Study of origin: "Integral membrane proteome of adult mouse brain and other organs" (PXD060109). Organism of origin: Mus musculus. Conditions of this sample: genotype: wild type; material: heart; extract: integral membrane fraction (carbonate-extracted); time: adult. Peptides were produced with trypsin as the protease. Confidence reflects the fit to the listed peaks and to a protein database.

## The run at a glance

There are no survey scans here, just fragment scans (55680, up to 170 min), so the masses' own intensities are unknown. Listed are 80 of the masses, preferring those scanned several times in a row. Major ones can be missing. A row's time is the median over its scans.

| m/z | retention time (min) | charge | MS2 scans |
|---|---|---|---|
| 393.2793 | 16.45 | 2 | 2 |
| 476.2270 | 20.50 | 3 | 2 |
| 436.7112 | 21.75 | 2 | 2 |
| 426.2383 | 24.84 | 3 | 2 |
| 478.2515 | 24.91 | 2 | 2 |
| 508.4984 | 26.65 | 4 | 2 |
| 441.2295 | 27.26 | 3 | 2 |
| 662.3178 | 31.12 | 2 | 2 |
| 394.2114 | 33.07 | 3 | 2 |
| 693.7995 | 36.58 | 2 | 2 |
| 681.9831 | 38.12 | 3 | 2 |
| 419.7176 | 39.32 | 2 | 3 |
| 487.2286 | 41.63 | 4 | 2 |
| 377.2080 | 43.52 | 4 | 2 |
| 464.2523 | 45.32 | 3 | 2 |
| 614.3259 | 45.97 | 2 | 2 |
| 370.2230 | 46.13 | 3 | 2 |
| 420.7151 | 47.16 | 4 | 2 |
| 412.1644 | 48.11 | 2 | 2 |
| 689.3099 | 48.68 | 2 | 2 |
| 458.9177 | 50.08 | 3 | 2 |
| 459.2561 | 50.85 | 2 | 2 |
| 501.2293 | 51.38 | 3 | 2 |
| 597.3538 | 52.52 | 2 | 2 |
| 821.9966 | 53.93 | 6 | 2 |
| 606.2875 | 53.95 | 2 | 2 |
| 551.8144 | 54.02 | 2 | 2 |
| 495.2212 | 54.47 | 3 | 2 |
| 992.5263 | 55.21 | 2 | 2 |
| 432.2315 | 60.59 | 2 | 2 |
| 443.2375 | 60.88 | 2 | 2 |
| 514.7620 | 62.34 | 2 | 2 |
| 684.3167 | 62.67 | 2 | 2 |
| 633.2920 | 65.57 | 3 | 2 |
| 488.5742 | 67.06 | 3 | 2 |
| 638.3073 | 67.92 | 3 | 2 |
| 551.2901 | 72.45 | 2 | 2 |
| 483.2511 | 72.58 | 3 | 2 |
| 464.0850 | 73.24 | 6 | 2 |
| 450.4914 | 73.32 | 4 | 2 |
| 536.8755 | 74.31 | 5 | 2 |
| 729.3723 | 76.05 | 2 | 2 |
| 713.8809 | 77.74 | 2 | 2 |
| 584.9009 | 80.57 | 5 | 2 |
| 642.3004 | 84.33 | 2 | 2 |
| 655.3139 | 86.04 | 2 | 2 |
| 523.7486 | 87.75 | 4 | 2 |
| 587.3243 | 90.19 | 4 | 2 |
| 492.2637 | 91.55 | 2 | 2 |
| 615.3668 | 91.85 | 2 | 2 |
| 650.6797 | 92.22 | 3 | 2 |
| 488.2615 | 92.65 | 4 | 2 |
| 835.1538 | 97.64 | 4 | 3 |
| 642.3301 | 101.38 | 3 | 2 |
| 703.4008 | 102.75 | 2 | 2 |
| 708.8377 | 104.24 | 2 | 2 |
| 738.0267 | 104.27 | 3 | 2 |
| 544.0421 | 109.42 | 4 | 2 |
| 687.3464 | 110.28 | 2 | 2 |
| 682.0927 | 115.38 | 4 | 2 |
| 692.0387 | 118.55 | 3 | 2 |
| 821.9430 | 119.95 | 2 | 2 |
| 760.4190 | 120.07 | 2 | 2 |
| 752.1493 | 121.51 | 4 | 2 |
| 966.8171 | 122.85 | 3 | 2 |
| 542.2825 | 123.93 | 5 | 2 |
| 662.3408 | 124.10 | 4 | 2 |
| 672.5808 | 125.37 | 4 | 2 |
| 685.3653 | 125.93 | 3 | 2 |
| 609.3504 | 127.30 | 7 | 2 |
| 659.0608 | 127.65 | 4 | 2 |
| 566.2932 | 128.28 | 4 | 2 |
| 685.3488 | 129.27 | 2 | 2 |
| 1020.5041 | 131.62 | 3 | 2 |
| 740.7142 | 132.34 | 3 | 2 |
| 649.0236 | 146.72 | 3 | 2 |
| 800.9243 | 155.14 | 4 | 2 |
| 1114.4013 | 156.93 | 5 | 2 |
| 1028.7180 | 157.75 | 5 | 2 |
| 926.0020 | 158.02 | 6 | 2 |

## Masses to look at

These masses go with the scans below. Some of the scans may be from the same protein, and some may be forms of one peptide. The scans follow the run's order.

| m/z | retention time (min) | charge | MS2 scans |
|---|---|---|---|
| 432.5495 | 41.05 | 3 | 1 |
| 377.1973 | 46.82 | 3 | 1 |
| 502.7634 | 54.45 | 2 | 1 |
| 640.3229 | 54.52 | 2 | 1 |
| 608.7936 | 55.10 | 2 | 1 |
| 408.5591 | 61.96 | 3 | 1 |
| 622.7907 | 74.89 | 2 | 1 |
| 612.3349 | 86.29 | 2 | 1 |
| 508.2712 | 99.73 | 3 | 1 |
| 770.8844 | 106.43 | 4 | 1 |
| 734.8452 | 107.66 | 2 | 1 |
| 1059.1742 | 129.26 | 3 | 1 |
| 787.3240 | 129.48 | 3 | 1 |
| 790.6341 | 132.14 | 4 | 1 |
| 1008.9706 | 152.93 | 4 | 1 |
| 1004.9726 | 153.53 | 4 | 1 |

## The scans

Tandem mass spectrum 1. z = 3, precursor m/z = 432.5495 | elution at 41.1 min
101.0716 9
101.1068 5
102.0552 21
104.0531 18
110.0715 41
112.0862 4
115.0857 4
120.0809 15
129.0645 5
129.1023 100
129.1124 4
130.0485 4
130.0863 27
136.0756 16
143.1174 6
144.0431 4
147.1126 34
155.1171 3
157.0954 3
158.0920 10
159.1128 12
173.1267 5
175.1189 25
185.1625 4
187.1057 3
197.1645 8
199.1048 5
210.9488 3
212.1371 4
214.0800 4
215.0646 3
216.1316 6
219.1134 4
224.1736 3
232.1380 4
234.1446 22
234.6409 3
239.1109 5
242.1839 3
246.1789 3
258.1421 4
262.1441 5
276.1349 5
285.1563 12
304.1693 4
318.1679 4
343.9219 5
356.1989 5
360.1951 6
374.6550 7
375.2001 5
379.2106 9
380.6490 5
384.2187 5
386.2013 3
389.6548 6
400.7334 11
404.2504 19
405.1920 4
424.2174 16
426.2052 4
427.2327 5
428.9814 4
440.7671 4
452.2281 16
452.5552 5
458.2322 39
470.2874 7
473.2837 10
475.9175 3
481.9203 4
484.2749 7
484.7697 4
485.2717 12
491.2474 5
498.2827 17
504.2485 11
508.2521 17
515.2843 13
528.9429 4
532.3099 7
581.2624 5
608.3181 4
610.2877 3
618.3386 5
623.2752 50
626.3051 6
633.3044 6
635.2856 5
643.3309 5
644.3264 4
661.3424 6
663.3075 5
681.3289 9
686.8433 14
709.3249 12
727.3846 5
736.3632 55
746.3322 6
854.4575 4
Explained peaks: 101.0716 is imm. Q, 101.1068 is imm. K, 102.0552 is imm. E, 104.0531 is imm. M, 129.1023 is y(1)-H2O, 130.0863 is y(1)-NH3, 147.1126 is y(1), 212.1371 is b(2)-CH4SO, 216.1316 is y(2)-H2O, 234.1446 is y(2), 258.1421 is y(5)-NH3++, 276.1349 is b(2), 375.2001 is b(3), 404.2504 is y(4), 504.2485 is b(4), 515.2843 is y(5)-NH3, 532.3099 is y(5), 635.2856 is b(5), 643.3309 is y(6)-H2O, 644.3264 is y(6)-NH3, 661.3424 is y(6), 746.3322 is b(6)-H2O
Assignment: M[Oxidation]KVEMEQGLSK
Confidence: confident
Not ruled out: -
From: Hexokinase-2 (Hk2, O08528)

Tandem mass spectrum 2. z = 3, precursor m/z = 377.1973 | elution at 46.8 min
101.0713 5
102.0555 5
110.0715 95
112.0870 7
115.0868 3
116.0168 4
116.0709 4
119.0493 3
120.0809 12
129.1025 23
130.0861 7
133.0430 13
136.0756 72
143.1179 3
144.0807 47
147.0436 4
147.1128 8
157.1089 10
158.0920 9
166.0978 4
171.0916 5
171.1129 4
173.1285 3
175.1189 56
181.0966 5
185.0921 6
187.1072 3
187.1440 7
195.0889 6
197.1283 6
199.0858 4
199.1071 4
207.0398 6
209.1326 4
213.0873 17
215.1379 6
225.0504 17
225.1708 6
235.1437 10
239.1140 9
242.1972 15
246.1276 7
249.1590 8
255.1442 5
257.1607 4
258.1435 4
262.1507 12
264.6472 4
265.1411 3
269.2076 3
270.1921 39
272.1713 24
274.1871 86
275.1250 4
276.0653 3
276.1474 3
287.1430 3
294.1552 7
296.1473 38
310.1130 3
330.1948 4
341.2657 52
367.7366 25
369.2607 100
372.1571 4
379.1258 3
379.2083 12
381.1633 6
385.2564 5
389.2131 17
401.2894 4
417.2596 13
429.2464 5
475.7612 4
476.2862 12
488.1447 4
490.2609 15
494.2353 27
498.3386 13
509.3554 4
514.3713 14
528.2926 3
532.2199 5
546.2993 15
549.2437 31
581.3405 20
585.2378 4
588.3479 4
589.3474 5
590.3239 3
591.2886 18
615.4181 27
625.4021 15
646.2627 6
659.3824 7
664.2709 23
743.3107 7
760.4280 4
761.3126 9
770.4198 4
Explained peaks: 112.0870 is imm. R-NH3, 133.0430 is imm. C(cam), 157.1089 is y(1)-H2O, 158.0920 is y(1)-NH3, 175.1189 is y(1), 242.1972 is a(2), 257.1607 is y(2)-NH3, 270.1921 is b(2), 274.1871 is y(2), 275.1250 is y(4)++, 341.2657 is a(3), 369.2607 is b(3), 372.1571 is y(6)-H2O++, 381.1633 is y(6)++, 389.2131 is y(3), 488.1447 is int(PDC[Carbamidomethyl]D), 532.2199 is y(4)-NH3, 549.2437 is y(4), 581.3405 is b(5), 646.2627 is y(5)-H2O, 664.2709 is y(5), 743.3107 is y(6)-H2O
Assignment: RLVPDC[Carbamidomethyl]DVR
Confidence: confident
Not ruled out: -
From: Hexokinase-2 (Hk2, O08528)

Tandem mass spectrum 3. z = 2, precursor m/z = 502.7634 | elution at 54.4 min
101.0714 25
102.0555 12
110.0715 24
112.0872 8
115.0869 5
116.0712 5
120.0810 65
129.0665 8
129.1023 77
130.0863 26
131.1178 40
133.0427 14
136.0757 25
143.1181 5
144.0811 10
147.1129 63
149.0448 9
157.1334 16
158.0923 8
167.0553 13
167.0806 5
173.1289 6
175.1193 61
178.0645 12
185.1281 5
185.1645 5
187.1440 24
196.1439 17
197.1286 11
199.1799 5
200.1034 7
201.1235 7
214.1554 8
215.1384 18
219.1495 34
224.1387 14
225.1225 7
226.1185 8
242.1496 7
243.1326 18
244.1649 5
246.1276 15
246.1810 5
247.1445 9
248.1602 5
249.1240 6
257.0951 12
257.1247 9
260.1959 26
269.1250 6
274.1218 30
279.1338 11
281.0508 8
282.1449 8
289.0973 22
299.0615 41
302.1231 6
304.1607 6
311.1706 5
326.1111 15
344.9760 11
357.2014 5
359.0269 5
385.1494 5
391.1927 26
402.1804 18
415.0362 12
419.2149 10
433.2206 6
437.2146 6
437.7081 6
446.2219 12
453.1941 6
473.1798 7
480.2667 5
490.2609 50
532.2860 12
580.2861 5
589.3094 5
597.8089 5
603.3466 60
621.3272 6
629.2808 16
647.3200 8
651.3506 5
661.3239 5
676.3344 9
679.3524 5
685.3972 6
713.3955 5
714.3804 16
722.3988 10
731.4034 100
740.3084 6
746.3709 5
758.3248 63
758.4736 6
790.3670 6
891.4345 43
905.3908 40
Explained peaks: 101.0714 is imm. Q, 112.0872 is imm. R-NH3, 133.0427 is imm. C(cam), 158.0923 is y(1)-NH3, 175.1193 is y(1), 246.1276 is a(2), 274.1218 is b(2), 304.1607 is y(2), 357.2014 is y(6)-H2O++, 385.1494 is b(3)-NH3, 391.1927 is y(3), 402.1804 is b(3), 437.2146 is y(7)-H2O++, 437.7081 is y(7)-NH3++, 446.2219 is y(7)++, 490.2609 is y(4), 603.3466 is y(5), 713.3955 is y(6)-H2O, 714.3804 is y(6)-NH3, 731.4034 is y(6), 891.4345 is y(7)
Assignment: IC[Carbamidomethyl]QIVST[Formyl]R
Confidence: leaning
Not ruled out: IC[Carbamidomethyl]QIVS[Formyl]TR, doubtful
Positional isomers that this scan does not fully resolve.
From: Hexokinase-2 (Hk2, O08528)

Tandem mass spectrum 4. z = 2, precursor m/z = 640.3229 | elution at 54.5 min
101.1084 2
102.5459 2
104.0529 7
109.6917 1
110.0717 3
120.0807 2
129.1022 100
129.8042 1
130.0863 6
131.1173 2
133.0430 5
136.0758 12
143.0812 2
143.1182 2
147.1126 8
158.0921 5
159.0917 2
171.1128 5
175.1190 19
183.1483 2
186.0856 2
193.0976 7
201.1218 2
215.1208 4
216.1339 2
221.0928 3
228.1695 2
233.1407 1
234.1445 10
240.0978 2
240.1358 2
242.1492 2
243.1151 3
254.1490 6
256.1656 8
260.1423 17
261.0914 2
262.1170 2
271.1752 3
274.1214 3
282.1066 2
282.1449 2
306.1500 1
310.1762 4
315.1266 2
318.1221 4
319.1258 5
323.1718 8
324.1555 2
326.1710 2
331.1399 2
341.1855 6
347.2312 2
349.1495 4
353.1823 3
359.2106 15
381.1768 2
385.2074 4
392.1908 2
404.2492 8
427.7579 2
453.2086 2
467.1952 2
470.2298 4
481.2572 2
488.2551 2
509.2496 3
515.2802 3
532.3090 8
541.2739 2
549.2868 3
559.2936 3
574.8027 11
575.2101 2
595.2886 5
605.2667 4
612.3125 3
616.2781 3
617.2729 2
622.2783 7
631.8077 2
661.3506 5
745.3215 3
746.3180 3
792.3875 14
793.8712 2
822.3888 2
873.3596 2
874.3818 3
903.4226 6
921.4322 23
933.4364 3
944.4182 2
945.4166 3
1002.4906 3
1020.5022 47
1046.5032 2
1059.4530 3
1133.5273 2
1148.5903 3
Relative to scan 1, this peptide measures about 16.00 Da lighter. Shared peaks include that scan's y(1), y(2), y(4), y(5) and y(6). Moved by the same mass: that scan's b(2) to 260.1423, b(3) to 359.2106, b(4) to 488.2551.
Explained peaks: 101.1084 is imm. K, 104.0529 is imm. M, 129.1022 is y(1)-H2O, 130.0863 is y(1)-NH3, 147.1126 is y(1), 216.1339 is y(2)-H2O, 234.1445 is y(2), 243.1151 is b(2)-NH3, 260.1423 is b(2), 315.1266 is int(EQG), 347.2312 is y(3), 359.2106 is b(3), 404.2492 is y(4), 488.2551 is b(4), 515.2802 is y(5)-NH3, 532.3090 is y(5), 574.8027 is y(10)++, 631.8077 is precursor-NH3++, 661.3506 is y(6), 792.3875 is y(7), 903.4226 is y(8)-H2O, 921.4322 is y(8), 1002.4906 is y(9)-H2O, 1020.5022 is y(9), 1046.5032 is b(9), 1133.5273 is b(10), 1148.5903 is y(10)
Assignment: MKVEMEQGLSK
Confidence: confident
Not ruled out: -
From: Hexokinase-2 (Hk2, O08528)

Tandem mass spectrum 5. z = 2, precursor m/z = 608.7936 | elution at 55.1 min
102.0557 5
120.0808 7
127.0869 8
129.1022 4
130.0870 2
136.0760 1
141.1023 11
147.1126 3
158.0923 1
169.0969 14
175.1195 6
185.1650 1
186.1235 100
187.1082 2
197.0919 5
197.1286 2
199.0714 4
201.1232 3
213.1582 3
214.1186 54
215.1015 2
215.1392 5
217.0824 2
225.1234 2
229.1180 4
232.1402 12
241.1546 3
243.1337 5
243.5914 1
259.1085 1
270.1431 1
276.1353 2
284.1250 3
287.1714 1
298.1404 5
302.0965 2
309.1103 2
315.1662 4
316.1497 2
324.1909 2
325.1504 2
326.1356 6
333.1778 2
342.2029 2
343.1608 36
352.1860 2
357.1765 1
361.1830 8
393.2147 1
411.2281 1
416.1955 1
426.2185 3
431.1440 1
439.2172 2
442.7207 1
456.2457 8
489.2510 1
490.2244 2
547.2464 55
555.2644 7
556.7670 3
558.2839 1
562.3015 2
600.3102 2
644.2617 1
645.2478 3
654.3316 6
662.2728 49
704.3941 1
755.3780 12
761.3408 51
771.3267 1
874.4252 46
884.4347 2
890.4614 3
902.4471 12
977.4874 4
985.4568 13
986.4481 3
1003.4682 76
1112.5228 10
Explained peaks: 102.0557 is imm. E, 158.0923 is y(1)-NH3, 175.1195 is y(1), 185.1650 is int(LV-CO), 186.1235 is a(2), 187.1082 is int(VD-CO), 197.0919 is b(2)-NH3, 201.1232 is int(VE-CO), 213.1582 is int(LV), 214.1186 is b(2), 215.1015 is int(VD), 215.1392 is int(EL-CO), 225.1234 is int(EL-H2O), 229.1180 is int(VE), 232.1402 is y(2), 243.1337 is int(EL), 302.0965 is int(DGE), 315.1662 is a(3), 324.1909 is int(VEL-H2O), 325.1504 is b(3)-H2O, 326.1356 is b(3)-NH3, 342.2029 is int(VEL), 343.1608 is b(3), 361.1830 is y(3), 431.1440 is int(DGEE), 439.2172 is b(4)-NH3, 456.2457 is b(4), 490.2244 is y(4), 547.2464 is y(5), 644.2617 is y(6)-H2O, 645.2478 is y(6)-NH3, 662.2728 is y(6), 761.3408 is y(7), 874.4252 is y(8), 986.4481 is y(9)-NH3, 1003.4682 is y(9)
Assignment: NVELVDGEEGR
Confidence: confident
Not ruled out: -
From: Hexokinase-2 (Hk2, O08528)
Likely co-fragmented peptide: ESVFTVEGGHR, 2+, precursor 609.30. Ions: 217.0824 is b(2), 316.1497 is b(3), 426.2185 is y(4), 555.2644 is y(5), 654.3316 is y(6), 755.3780 is y(7), 902.4471 is y(8)

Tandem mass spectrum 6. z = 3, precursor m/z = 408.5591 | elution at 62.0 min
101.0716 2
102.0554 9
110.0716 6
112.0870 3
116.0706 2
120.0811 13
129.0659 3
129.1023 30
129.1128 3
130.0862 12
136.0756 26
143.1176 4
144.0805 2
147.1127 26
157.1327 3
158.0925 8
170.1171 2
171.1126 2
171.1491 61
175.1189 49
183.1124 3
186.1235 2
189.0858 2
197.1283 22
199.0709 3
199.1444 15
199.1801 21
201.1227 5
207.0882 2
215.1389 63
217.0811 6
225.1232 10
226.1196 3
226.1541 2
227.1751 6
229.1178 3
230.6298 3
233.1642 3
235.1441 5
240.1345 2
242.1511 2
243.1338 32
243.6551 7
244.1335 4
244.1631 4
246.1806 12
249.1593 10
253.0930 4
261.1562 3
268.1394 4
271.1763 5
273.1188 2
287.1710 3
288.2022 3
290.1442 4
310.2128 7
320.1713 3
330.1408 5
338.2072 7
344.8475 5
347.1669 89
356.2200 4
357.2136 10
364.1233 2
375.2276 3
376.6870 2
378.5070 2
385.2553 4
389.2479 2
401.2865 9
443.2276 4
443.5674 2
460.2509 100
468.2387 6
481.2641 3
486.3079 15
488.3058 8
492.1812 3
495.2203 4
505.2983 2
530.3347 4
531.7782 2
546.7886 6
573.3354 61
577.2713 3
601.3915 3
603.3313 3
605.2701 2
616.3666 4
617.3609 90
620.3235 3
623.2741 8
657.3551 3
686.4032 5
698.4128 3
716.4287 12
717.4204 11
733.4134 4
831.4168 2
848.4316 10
Explained peaks: nothing assigned
Assignment: no confident match

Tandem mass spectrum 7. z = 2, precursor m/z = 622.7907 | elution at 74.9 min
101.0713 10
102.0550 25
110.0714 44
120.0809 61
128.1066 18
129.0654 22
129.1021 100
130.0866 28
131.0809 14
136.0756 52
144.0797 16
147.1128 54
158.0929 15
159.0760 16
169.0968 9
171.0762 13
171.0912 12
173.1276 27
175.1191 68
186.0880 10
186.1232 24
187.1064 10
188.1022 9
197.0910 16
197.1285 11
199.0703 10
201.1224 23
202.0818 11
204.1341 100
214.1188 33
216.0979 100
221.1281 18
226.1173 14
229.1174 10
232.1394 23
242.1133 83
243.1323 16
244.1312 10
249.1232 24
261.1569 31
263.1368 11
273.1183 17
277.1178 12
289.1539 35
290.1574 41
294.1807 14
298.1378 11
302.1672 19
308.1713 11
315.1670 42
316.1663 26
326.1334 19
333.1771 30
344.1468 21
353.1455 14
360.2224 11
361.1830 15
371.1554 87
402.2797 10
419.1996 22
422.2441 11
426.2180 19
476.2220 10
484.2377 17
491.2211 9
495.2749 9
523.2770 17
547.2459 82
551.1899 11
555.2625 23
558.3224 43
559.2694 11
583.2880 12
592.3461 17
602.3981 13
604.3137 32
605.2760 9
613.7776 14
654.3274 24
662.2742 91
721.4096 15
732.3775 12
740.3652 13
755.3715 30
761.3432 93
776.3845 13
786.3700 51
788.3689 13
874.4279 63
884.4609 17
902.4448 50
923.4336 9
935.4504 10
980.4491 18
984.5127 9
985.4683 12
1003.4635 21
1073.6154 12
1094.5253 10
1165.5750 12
Compared with scan 5, the neutral mass is about 27.99 Da heavier. The peaks in common include scan 5's y(1), y(2), y(3), y(5), y(6), y(7), y(8) and y(9). Shifted by that mass: scan 5's b(2) to 242.1133, b(3) to 371.1554, b(4) to 484.2377.
Explained peaks: 102.0550 is imm. E, 158.0929 is y(1)-NH3, 175.1191 is y(1), 214.1188 is a(2), 232.1394 is y(2), 242.1133 is b(2), 353.1455 is b(3)-H2O, 361.1830 is y(3), 371.1554 is b(3), 484.2377 is b(4), 547.2459 is y(5), 662.2742 is y(6), 761.3432 is y(7), 874.4279 is y(8), 985.4683 is y(9)-H2O, 1003.4635 is y(9)
Assignment: [Formyl]-NVELVDGEEGR
Confidence: fairly confident
Not ruled out: -
From: Hexokinase-2 (Hk2, O08528)

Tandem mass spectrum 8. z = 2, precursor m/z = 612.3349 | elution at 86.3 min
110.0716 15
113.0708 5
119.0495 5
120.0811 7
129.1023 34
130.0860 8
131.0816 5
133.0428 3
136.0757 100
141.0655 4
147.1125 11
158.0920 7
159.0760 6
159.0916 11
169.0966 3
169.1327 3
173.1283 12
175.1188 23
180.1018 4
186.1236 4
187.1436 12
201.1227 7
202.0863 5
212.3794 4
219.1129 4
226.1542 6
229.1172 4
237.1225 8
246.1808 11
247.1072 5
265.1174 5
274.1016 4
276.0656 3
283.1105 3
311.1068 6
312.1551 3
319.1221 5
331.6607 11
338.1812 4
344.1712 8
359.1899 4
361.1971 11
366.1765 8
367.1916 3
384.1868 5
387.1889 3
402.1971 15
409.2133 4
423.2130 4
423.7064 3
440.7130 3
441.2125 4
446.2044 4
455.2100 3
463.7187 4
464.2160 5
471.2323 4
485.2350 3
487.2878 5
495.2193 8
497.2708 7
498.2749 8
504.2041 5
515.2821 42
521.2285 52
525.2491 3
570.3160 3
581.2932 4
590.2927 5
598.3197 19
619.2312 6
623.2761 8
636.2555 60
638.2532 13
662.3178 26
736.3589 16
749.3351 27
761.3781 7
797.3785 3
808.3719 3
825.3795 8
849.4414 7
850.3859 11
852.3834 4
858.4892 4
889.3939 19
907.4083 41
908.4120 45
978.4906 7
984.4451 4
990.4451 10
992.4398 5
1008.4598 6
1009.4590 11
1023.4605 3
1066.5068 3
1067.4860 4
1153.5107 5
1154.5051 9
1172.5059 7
Explained peaks: 110.0716 is imm. H, 129.1023 is y(1)-H2O, 130.0860 is y(1)-NH3, 147.1125 is y(1), 201.1227 is a(2), 229.1172 is b(2), 246.1808 is y(2), 338.1812 is a(3), 366.1765 is b(3), 495.2193 is b(4), 498.2749 is y(8)++, 623.2761 is b(5), 736.3589 is b(6), 849.4414 is b(7), 858.4892 is y(7), 978.4906 is b(8)
Assignment: LS[Formyl]HEQLLEVK
Confidence: doubtful
Not ruled out: [Formyl]-LSHEQLLEVK, doubtful
Positional isomers that this scan does not fully resolve.
From: Hexokinase-2 (Hk2, O08528), if the peptide is right

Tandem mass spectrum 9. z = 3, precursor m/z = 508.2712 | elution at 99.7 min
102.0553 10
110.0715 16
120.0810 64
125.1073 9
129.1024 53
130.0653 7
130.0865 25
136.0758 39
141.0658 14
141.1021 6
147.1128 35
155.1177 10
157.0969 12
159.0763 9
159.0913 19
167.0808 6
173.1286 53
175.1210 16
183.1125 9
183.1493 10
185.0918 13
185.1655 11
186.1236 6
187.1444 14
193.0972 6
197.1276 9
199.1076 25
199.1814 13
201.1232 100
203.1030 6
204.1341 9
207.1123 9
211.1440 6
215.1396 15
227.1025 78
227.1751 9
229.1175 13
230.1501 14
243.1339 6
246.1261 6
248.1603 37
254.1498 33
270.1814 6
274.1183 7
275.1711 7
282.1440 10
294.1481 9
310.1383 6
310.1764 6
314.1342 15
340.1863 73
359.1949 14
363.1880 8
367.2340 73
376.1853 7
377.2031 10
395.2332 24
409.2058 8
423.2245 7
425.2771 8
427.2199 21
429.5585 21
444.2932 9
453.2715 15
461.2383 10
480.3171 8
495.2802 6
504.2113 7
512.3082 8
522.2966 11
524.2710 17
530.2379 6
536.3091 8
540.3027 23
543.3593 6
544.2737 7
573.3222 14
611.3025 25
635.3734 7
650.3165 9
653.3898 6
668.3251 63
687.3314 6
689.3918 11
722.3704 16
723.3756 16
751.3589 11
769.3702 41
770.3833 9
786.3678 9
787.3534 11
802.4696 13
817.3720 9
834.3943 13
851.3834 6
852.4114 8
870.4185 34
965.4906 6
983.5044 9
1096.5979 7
Explained peaks: 102.0553 is imm. E, 120.0810 is imm. F, 129.1024 is y(1)-H2O, 130.0865 is y(1)-NH3, 141.0658 is int(TG-H2O), 147.1128 is y(1), 157.0969 is int(SP-CO), 159.0763 is int(TG), 167.0808 is int(SP-H2O), 173.1286 is a(2), 183.1125 is b(2)-H2O, 185.0918 is int(SP), 187.1444 is int(LT-CO), 197.1276 is int(LT-H2O), 199.1076 is int(PE-CO), 199.1814 is int(LL-CO), 201.1232 is b(2), 203.1030 is int(TT), 215.1396 is int(LT), 227.1025 is int(PE), 227.1751 is int(LL), 230.1501 is y(2)-H2O, 243.1339 is int(EL), 248.1603 is y(2), 270.1814 is a(3), 314.1342 is int(SPE), 340.1863 is int(PEL), 359.1949 is y(3)-H2O, 376.1853 is y(7)-H2O++, 377.2031 is y(3), 409.2058 is b(4)-H2O, 427.2199 is b(4), 453.2715 is int(PELL), 512.3082 is a(5), 522.2966 is b(5)-H2O, 524.2710 is y(4), 540.3027 is b(5), 611.3025 is y(5), 635.3734 is b(6)-H2O, 650.3165 is y(6)-H2O, 653.3898 is b(6), 668.3251 is y(6), 751.3589 is y(7)-H2O, 769.3702 is y(7), 852.4114 is y(8)-H2O, 870.4185 is y(8), 965.4906 is y(9)-H2O, 983.5044 is y(9), 1096.5979 is y(10)
Assignment: LSPELLTTGSFETK
Confidence: confident
Not ruled out: -
From: Hexokinase-2 (Hk2, O08528)

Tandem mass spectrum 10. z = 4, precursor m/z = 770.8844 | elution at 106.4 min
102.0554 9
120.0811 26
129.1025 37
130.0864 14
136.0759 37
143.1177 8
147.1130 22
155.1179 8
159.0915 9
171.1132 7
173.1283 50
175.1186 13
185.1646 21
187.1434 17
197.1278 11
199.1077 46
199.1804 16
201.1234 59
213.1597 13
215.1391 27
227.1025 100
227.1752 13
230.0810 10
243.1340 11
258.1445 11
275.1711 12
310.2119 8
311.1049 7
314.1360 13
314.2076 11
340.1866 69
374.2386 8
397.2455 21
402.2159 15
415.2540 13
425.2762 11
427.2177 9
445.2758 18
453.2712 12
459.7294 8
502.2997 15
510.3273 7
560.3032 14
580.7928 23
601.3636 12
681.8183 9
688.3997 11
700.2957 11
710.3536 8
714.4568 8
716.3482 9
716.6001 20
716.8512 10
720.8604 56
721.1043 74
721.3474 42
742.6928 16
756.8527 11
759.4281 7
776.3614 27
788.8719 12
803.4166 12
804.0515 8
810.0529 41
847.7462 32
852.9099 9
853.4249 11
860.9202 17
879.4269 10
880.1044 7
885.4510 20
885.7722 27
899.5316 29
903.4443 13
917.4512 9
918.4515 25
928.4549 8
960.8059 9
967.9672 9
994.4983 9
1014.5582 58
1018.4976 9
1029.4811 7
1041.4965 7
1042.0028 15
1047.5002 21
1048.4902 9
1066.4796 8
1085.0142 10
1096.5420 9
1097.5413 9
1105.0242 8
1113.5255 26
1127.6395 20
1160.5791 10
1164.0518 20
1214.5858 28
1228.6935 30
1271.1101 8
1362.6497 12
Against scan 9, the neutral mass is about 1557.72 Da heavier. Recurring here: that scan's b(2), b(4) and y(1).
Explained peaks: 102.0554 is imm. E, 120.0811 is imm. F, 129.1025 is y(1)-H2O, 130.0864 is y(1)-NH3, 147.1130 is y(1), 173.1283 is a(2), 201.1234 is b(2), 258.1445 is y(2)-NH3, 275.1711 is y(2), 314.1360 is int(SPE), 340.1866 is int(PEL), 402.2159 is y(7)++, 427.2177 is b(4), 445.2758 is y(4), 453.2712 is int(PELL), 459.7294 is y(8)++, 560.3032 is y(5), 580.7928 is y(10)++, 681.8183 is y(12)++, 688.3997 is y(6), 720.8604 is y(26)++++, 742.6928 is y(20)+++, 776.3614 is y(21)+++, 788.8719 is y(14)++, 803.4166 is y(7), 810.0529 is y(22)+++, 847.7462 is y(23)+++, 852.9099 is y(15)++, 879.4269 is b(24)+++, 885.4510 is y(24)+++, 918.4515 is y(8), 928.4549 is y(25)+++, 960.8059 is y(26)+++, 967.9672 is y(17)++, 1029.4811 is y(9)-H2O, 1041.4965 is y(18)++, 1042.0028 is y(18)++ M+1, 1047.5002 is y(9), 1085.0142 is y(19)++, 1105.0242 is y(20)-NH3++, 1113.5255 is y(20)++, 1160.5791 is y(10), 1164.0518 is y(21)++, 1214.5858 is y(22)++, 1271.1101 is y(23)++, 1362.6497 is y(12)
Assignment: LSPELLTTGSFETKDVSDIEDDKDGIQK
Confidence: confident
Not ruled out: -
From: Hexokinase-2 (Hk2, O08528)
Likely co-fragmented peptide: SIITLDGGALVQVQK, 2+, precursor 771.45. Ions: 314.2076 is b(3), 374.2386 is y(3), 415.2540 is b(4), 502.2997 is y(4), 601.3636 is y(5), 899.5316 is y(9), 1014.5582 is y(10), 1127.6395 is y(11), 1228.6935 is y(12)

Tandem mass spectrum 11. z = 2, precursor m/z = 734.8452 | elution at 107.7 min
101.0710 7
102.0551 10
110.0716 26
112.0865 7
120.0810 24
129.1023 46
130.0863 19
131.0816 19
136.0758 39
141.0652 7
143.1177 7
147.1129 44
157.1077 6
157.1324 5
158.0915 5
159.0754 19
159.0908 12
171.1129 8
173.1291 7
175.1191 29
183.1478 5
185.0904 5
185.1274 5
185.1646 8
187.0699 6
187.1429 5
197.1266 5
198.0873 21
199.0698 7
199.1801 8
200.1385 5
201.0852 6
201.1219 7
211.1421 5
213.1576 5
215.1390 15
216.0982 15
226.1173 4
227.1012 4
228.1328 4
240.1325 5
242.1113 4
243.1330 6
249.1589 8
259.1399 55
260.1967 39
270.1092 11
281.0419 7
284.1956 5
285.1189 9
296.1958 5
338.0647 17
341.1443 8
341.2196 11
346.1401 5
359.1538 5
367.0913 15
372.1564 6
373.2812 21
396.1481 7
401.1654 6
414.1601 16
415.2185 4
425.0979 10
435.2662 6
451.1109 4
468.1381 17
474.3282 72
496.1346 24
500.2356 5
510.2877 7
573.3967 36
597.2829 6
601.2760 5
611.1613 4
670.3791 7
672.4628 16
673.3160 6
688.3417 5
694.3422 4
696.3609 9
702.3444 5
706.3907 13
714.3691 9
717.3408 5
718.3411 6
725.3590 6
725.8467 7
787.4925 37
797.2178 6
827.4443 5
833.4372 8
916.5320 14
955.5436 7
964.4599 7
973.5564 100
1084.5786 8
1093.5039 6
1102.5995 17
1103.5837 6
Explained peaks: 102.0551 is imm. E, 129.1023 is y(1)-H2O, 130.0863 is y(1)-NH3, 131.0816 is a(2), 141.0652 is b(2)-H2O, 147.1129 is y(1), 159.0754 is b(2), 173.1291 is int(VT-CO), 187.0699 is int(EG), 187.1429 is int(TL-CO), 197.1266 is int(TL-H2O), 198.0873 is b(3)-H2O, 201.1219 is int(VT), 215.1390 is int(TL), 216.0982 is b(3), 260.1967 is y(2), 281.0419 is int(C[Trioxidation]E), 338.0647 is int(GC[Trioxidation]E), 367.0913 is b(4), 373.2812 is y(3), 401.1654 is int(GEDV), 415.2185 is int(DVVT), 425.0979 is int(SGC[Trioxidation]E), 468.1381 is a(5), 474.3282 is y(4), 496.1346 is b(5), 573.3967 is y(5), 672.4628 is y(6), 725.8467 is precursor-H2O++, 787.4925 is y(7), 797.2178 is b(8), 916.5320 is y(8), 955.5436 is y(9)-H2O, 973.5564 is y(9), 1084.5786 is y(10)-H2O, 1102.5995 is y(10)
Assignment: ASGC[Trioxidation]EGEDVVTLLK
Confidence: fairly confident
Not ruled out: -
From: Hexokinase-2 (Hk2, O08528)

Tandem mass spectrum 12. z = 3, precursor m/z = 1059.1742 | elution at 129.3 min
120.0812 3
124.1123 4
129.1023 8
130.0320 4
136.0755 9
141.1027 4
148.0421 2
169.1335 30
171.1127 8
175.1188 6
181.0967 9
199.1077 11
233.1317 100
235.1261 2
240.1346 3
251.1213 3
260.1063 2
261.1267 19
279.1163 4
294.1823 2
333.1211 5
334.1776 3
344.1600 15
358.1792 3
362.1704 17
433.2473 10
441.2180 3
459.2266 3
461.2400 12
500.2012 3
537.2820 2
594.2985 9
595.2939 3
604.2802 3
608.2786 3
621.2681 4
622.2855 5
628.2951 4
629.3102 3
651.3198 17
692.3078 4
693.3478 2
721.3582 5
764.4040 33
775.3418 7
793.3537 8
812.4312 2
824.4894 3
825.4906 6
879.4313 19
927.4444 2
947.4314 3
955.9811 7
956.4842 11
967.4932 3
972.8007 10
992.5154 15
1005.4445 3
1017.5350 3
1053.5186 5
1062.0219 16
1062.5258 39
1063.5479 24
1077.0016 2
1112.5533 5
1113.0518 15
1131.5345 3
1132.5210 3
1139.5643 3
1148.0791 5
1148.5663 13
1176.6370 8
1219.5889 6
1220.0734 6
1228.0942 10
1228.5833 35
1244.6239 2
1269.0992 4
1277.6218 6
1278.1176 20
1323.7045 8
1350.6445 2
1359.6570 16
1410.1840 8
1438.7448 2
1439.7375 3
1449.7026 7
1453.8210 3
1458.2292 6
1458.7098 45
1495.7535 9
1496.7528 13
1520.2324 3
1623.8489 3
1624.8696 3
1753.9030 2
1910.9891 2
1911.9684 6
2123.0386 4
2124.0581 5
Explained peaks: 120.0812 is imm. F, 136.0755 is imm. Y, 171.1127 is int(LG), 175.1188 is y(1), 181.0967 is int(PT-H2O), 199.1077 is int(PT), 233.1317 is a(2), 260.1063 is int(VC[Carbamidomethyl]), 261.1267 is b(2), 294.1823 is b(3)-CH4SO, 333.1211 is int(C[Carbamidomethyl]AT), 344.1600 is int(PTY-H2O), 358.1792 is b(3), 362.1704 is int(PTY), 441.2180 is b(4)-H2O, 459.2266 is b(4), 461.2400 is int(PTYV), 500.2012 is int(PDGTE), 537.2820 is y(4), 594.2985 is y(5), 604.2802 is b(5)-H2O, 621.2681 is int(PTYVC[Carbamidomethyl]), 622.2855 is b(5), 628.2951 is int(PDGTEK), 651.3198 is y(6), 692.3078 is int(PTYVC[Carbamidomethyl]A), 721.3582 is b(6), 764.4040 is y(7), 812.4312 is y(15)++, 879.4313 is y(8), 955.9811 is y(18)++, 956.4842 is y(18)++ M+1, 992.5154 is y(9), 1062.0219 is y(20)++, 1062.5258 is y(20)++ M+1, 1063.5479 is y(10), 1112.5533 is y(21)++, 1132.5210 is b(10)-H2O, 1176.6370 is y(11), 1269.0992 is y(24)-NH3++, 1277.6218 is y(24)++, 1323.7045 is y(12), 1350.6445 is y(25)-NH3++, 1495.7535 is y(14), 1496.7528 is y(14) M+1, 1623.8489 is y(15), 2123.0386 is y(20), 2124.0581 is y(20) M+1
Assignment: M[Oxidation]LPTYVC[Carbamidomethyl]ATPDGTEKGDFLALDLGGTNFR
Confidence: confident
Not ruled out: -
From: Hexokinase-2 (Hk2, O08528)

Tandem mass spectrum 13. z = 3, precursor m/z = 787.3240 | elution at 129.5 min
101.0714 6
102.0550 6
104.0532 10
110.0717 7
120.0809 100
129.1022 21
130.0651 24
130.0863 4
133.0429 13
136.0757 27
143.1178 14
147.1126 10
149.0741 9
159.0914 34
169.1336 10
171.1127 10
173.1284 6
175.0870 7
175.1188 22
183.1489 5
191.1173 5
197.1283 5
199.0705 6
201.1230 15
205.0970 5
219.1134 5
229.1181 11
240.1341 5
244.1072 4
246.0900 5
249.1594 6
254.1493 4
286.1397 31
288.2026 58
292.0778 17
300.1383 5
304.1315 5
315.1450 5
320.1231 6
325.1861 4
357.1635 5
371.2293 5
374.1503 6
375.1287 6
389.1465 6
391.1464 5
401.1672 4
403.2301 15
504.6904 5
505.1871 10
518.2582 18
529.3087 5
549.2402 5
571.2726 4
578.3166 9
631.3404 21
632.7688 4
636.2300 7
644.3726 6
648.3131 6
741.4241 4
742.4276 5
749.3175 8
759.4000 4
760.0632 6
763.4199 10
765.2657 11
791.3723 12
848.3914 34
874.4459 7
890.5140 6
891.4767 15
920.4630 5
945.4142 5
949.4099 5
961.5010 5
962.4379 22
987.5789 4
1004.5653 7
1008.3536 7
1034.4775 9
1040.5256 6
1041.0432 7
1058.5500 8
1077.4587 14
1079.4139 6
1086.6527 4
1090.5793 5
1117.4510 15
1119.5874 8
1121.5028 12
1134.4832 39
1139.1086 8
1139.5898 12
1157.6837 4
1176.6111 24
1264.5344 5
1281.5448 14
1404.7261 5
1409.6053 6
Explained peaks: 102.0550 is imm. E, 104.0532 is imm. M, 120.0809 is imm. F, 133.0429 is imm. C(cam), 159.0914 is imm. W, 175.1188 is y(1), 191.1173 is int(AF-CO), 201.1230 is int(LD-CO), 205.0970 is int(FG), 219.1134 is int(AF), 229.1181 is int(LD), 244.1072 is int(WG), 246.0900 is int(NM), 288.2026 is y(2), 292.0778 is b(2), 315.1450 is int(WGA), 320.1231 is int(FGD), 374.1503 is int(C[Carbamidomethyl]VN), 389.1465 is int(C[Carbamidomethyl]LD), 391.1464 is b(3), 403.2301 is y(3), 505.1871 is b(4), 518.2582 is y(4), 631.3404 is y(5), 632.7688 is y(11)-NH3++, 636.2300 is b(5), 765.2657 is b(6), 791.3723 is y(6), 848.3914 is y(7), 945.4142 is y(8)-NH3, 962.4379 is y(8), 1077.4587 is y(9), 1079.4139 is b(9), 1117.4510 is y(10)-NH3, 1134.4832 is y(10), 1264.5344 is y(11)-NH3, 1281.5448 is y(11), 1409.6053 is y(13)
Assignment: MC[Carbamidomethyl]VNMEWGAFGDNGC[Carbamidomethyl]LDDLR
Confidence: confident
Not ruled out: -
From: Hexokinase-2 (Hk2, O08528)

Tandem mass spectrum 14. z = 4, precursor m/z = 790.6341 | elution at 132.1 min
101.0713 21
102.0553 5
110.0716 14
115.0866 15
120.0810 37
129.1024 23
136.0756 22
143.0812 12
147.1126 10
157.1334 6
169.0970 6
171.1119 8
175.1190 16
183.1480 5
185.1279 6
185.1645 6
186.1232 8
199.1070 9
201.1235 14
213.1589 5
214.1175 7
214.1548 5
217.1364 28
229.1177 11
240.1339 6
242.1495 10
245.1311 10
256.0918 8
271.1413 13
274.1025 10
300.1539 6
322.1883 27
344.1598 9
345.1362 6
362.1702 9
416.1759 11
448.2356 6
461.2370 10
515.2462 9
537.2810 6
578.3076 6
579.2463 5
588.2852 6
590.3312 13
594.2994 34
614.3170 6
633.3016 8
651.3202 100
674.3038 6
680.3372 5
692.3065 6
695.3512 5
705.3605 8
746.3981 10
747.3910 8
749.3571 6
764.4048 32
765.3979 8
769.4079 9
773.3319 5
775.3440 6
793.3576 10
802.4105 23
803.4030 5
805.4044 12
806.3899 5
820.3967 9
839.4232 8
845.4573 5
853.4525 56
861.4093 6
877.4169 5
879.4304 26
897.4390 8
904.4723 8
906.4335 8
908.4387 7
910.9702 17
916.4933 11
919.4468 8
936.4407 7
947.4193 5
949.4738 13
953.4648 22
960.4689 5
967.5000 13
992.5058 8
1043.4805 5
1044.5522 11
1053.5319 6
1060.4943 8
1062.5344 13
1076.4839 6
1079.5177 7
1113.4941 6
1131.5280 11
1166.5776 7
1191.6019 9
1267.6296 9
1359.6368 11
Against scan 12, this peptide measures about 15.99 Da lighter. Recurring here: scan 12's y(1), y(4), y(5), y(6), y(7), y(8) and y(9). Moved by the same mass: scan 12's b(2) to 245.1311, b(6) to 705.3605.
Explained peaks: 102.0553 is imm. E, 120.0810 is imm. F, 136.0756 is imm. Y, 175.1190 is y(1), 217.1364 is a(2), 245.1311 is b(2), 256.0918 is int(DGT-H2O), 274.1025 is int(DGT), 300.1539 is int(ALD), 322.1883 is y(2), 344.1598 is int(PTY-H2O), 362.1702 is int(PTY), 461.2370 is int(PTYV), 537.2810 is y(4), 588.2852 is b(5)-H2O, 594.2994 is y(5), 633.3016 is y(6)-H2O, 651.3202 is y(6), 692.3065 is int(PTYVC[Carbamidomethyl]A), 705.3605 is b(6), 746.3981 is y(7)-H2O, 747.3910 is y(7)-NH3, 764.4048 is y(7), 861.4093 is b(16)++, 879.4304 is y(8), 906.4335 is y(25)+++, 908.4387 is a(8), 936.4407 is b(8), 992.5058 is y(9)
Assignment: MLPTYVC[Carbamidomethyl]ATPDGTEKGDFLALDLGGTNFR
Confidence: fairly confident
Not ruled out: -
From: Hexokinase-2 (Hk2, O08528)

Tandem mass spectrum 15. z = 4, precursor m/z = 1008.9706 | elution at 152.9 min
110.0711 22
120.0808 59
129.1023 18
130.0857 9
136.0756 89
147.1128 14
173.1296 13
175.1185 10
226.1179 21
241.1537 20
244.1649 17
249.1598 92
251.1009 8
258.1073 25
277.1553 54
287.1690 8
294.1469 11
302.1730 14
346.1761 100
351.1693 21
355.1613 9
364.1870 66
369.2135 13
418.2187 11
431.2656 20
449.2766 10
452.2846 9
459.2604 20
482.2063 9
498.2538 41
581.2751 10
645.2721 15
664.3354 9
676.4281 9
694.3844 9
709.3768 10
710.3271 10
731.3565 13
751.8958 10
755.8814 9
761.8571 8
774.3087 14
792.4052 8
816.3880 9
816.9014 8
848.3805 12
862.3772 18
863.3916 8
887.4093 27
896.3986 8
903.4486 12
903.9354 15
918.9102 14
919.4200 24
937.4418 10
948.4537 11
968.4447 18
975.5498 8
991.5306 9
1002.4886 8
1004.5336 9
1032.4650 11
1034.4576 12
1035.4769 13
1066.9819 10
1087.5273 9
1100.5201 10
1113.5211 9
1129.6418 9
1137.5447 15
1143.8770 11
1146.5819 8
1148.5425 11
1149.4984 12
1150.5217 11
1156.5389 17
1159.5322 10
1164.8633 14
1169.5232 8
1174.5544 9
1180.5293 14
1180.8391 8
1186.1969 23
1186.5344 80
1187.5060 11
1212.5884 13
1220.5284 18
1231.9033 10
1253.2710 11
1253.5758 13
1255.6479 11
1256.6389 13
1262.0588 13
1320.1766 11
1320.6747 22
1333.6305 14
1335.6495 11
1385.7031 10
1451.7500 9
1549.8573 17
Explained peaks: 110.0711 is imm. H, 120.0808 is imm. F, 129.1023 is y(1)-H2O, 130.0857 is y(1)-NH3, 136.0756 is imm. Y, 147.1128 is y(1), 226.1179 is int(PQ), 249.1598 is a(2), 251.1009 is int(YS), 258.1073 is int(QE), 277.1553 is b(2), 287.1690 is y(3)-CH4SO, 294.1469 is y(2), 346.1761 is b(3)-H2O, 351.1693 is y(3), 355.1613 is int(PQE), 364.1870 is b(3), 459.2604 is b(4)-H2O, 482.2063 is y(4), 581.2751 is y(5)-CH4SO, 645.2721 is y(5), 774.3087 is y(6), 887.4093 is y(7), 1034.4576 is y(8), 1100.5201 is b(19)++, 1148.5425 is b(20)-NH3++, 1149.4984 is y(9), 1156.5389 is y(10)-CH4SO, 1186.1969 is y(30)+++, 1186.5344 is y(30)+++ M+1, 1220.5284 is y(10), 1253.5758 is b(11)-H2O, 1333.6305 is y(11)
Assignment: IYSIPQEVM[Oxidation]HGTGEELFDHIVQC[Carbamidomethyl]IADFLEYMGM[Oxidation]K
Confidence: fairly confident
Not ruled out: -
From: Hexokinase-2 (Hk2, O08528)

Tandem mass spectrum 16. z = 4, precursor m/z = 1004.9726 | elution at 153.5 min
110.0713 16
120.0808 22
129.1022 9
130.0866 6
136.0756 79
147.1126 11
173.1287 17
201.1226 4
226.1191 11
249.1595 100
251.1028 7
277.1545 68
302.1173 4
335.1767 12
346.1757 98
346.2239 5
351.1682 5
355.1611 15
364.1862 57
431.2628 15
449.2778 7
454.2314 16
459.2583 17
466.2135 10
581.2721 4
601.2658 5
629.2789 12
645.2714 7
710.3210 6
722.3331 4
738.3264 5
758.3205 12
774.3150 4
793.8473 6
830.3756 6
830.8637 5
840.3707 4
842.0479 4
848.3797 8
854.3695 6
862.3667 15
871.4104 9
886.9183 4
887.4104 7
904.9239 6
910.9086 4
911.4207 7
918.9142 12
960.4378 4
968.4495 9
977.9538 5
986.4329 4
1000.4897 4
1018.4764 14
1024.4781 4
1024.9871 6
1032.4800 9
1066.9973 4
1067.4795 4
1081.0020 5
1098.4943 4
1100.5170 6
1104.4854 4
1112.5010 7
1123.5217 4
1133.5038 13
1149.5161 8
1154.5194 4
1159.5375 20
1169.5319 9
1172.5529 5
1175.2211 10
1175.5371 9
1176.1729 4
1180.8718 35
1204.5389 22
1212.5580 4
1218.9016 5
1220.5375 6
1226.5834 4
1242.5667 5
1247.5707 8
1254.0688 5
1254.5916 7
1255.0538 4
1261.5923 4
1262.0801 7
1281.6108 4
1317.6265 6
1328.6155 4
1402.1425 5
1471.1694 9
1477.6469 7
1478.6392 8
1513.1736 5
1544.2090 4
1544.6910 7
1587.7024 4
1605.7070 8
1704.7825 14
Relative to scan 15, this peptide measures about 15.99 Da lighter. Recurring here: scan 15's b(2), b(3), b(19)++ and y(1). Moved by the same mass: that scan's y(3) to 335.1767, y(4) to 466.2135, y(5) to 629.2789, y(6) to 758.3205, y(7) to 871.4104.
Explained peaks: 110.0713 is imm. H, 120.0808 is imm. F, 129.1022 is y(1)-H2O, 130.0866 is y(1)-NH3, 136.0756 is imm. Y, 147.1126 is y(1), 173.1287 is int(SI-CO), 201.1226 is int(SI), 226.1191 is int(PQ), 249.1595 is a(2), 251.1028 is int(YS), 277.1545 is b(2), 335.1767 is y(3), 346.1757 is b(3)-H2O, 355.1611 is int(PQE), 364.1862 is b(3), 454.2314 is int(PQEV), 459.2583 is b(4)-H2O, 466.2135 is y(4), 601.2658 is int(PQEVM[Oxidation]), 629.2789 is y(5), 738.3264 is int(PQEVM[Oxidation]H), 758.3205 is y(6), 854.3695 is y(7)-NH3, 871.4104 is y(7), 977.9538 is y(16)++, 1018.4764 is y(8), 1100.5170 is b(19)++, 1133.5038 is y(9), 1180.8718 is y(30)+++, 1204.5389 is y(10), 1247.5707 is y(32)+++, 1254.5916 is b(11)-NH3, 1261.5923 is b(22)-H2O++, 1262.0801 is b(22)-NH3++, 1317.6265 is y(11), 1402.1425 is y(24)++, 1477.6469 is y(12), 1478.6392 is y(12) M+1, 1544.2090 is y(26)++, 1587.7024 is y(13)-H2O, 1605.7070 is y(13), 1704.7825 is y(14)
Assignment: IYSIPQEVM[Oxidation]HGTGEELFDHIVQC[Carbamidomethyl]IADFLEYMGMK
Confidence: confident
Not ruled out: -
From: Hexokinase-2 (Hk2, O08528)

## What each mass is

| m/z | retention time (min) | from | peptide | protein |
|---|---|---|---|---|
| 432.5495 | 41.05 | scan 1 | M[Oxidation]KVEMEQGLSK | Hk2 |
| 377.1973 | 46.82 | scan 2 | RLVPDC[Carbamidomethyl]DVR | Hk2 |
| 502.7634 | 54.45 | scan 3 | IC[Carbamidomethyl]QIVST[Formyl]R (site uncertain) | Hk2 |
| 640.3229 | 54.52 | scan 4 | MKVEMEQGLSK | Hk2 |
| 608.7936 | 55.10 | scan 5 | NVELVDGEEGR | Hk2 |
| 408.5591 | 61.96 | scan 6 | unassigned | - |
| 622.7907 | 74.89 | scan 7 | [Formyl]-NVELVDGEEGR | Hk2 |
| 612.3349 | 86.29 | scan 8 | LS[Formyl]HEQLLEVK (only a guess) | Hk2, if the peptide is right |
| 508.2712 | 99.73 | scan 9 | LSPELLTTGSFETK | Hk2 |
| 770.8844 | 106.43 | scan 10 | LSPELLTTGSFETKDVSDIEDDKDGIQK | Hk2 |
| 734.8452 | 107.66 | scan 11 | ASGC[Trioxidation]EGEDVVTLLK | Hk2 |
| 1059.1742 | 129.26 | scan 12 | M[Oxidation]LPTYVC[Carbamidomethyl]ATPDGTEKGDFLALDLGGTNFR | Hk2 |
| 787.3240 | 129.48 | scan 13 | MC[Carbamidomethyl]VNMEWGAFGDNGC[Carbamidomethyl]LDDLR | Hk2 |
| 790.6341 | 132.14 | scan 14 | MLPTYVC[Carbamidomethyl]ATPDGTEKGDFLALDLGGTNFR | Hk2 |
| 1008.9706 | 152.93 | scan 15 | IYSIPQEVM[Oxidation]HGTGEELFDHIVQC[Carbamidomethyl]IADFLEYMGM[Oxidation]K | Hk2 |
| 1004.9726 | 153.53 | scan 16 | IYSIPQEVM[Oxidation]HGTGEELFDHIVQC[Carbamidomethyl]IADFLEYMGMK | Hk2 |

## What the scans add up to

- Scans 1, 2, 3, 4, 5, 7, 9, 10, 11, 12, 13, 14, 15 and 16: 10 peptides of Hexokinase-2 (Hk2, O08528). These scans cover residues 324-351, 374-381, 433-441, 491-501, 511-539, 559-592, 625-638 and 692-722 of its 917 residues. Scan 8 may belong here too.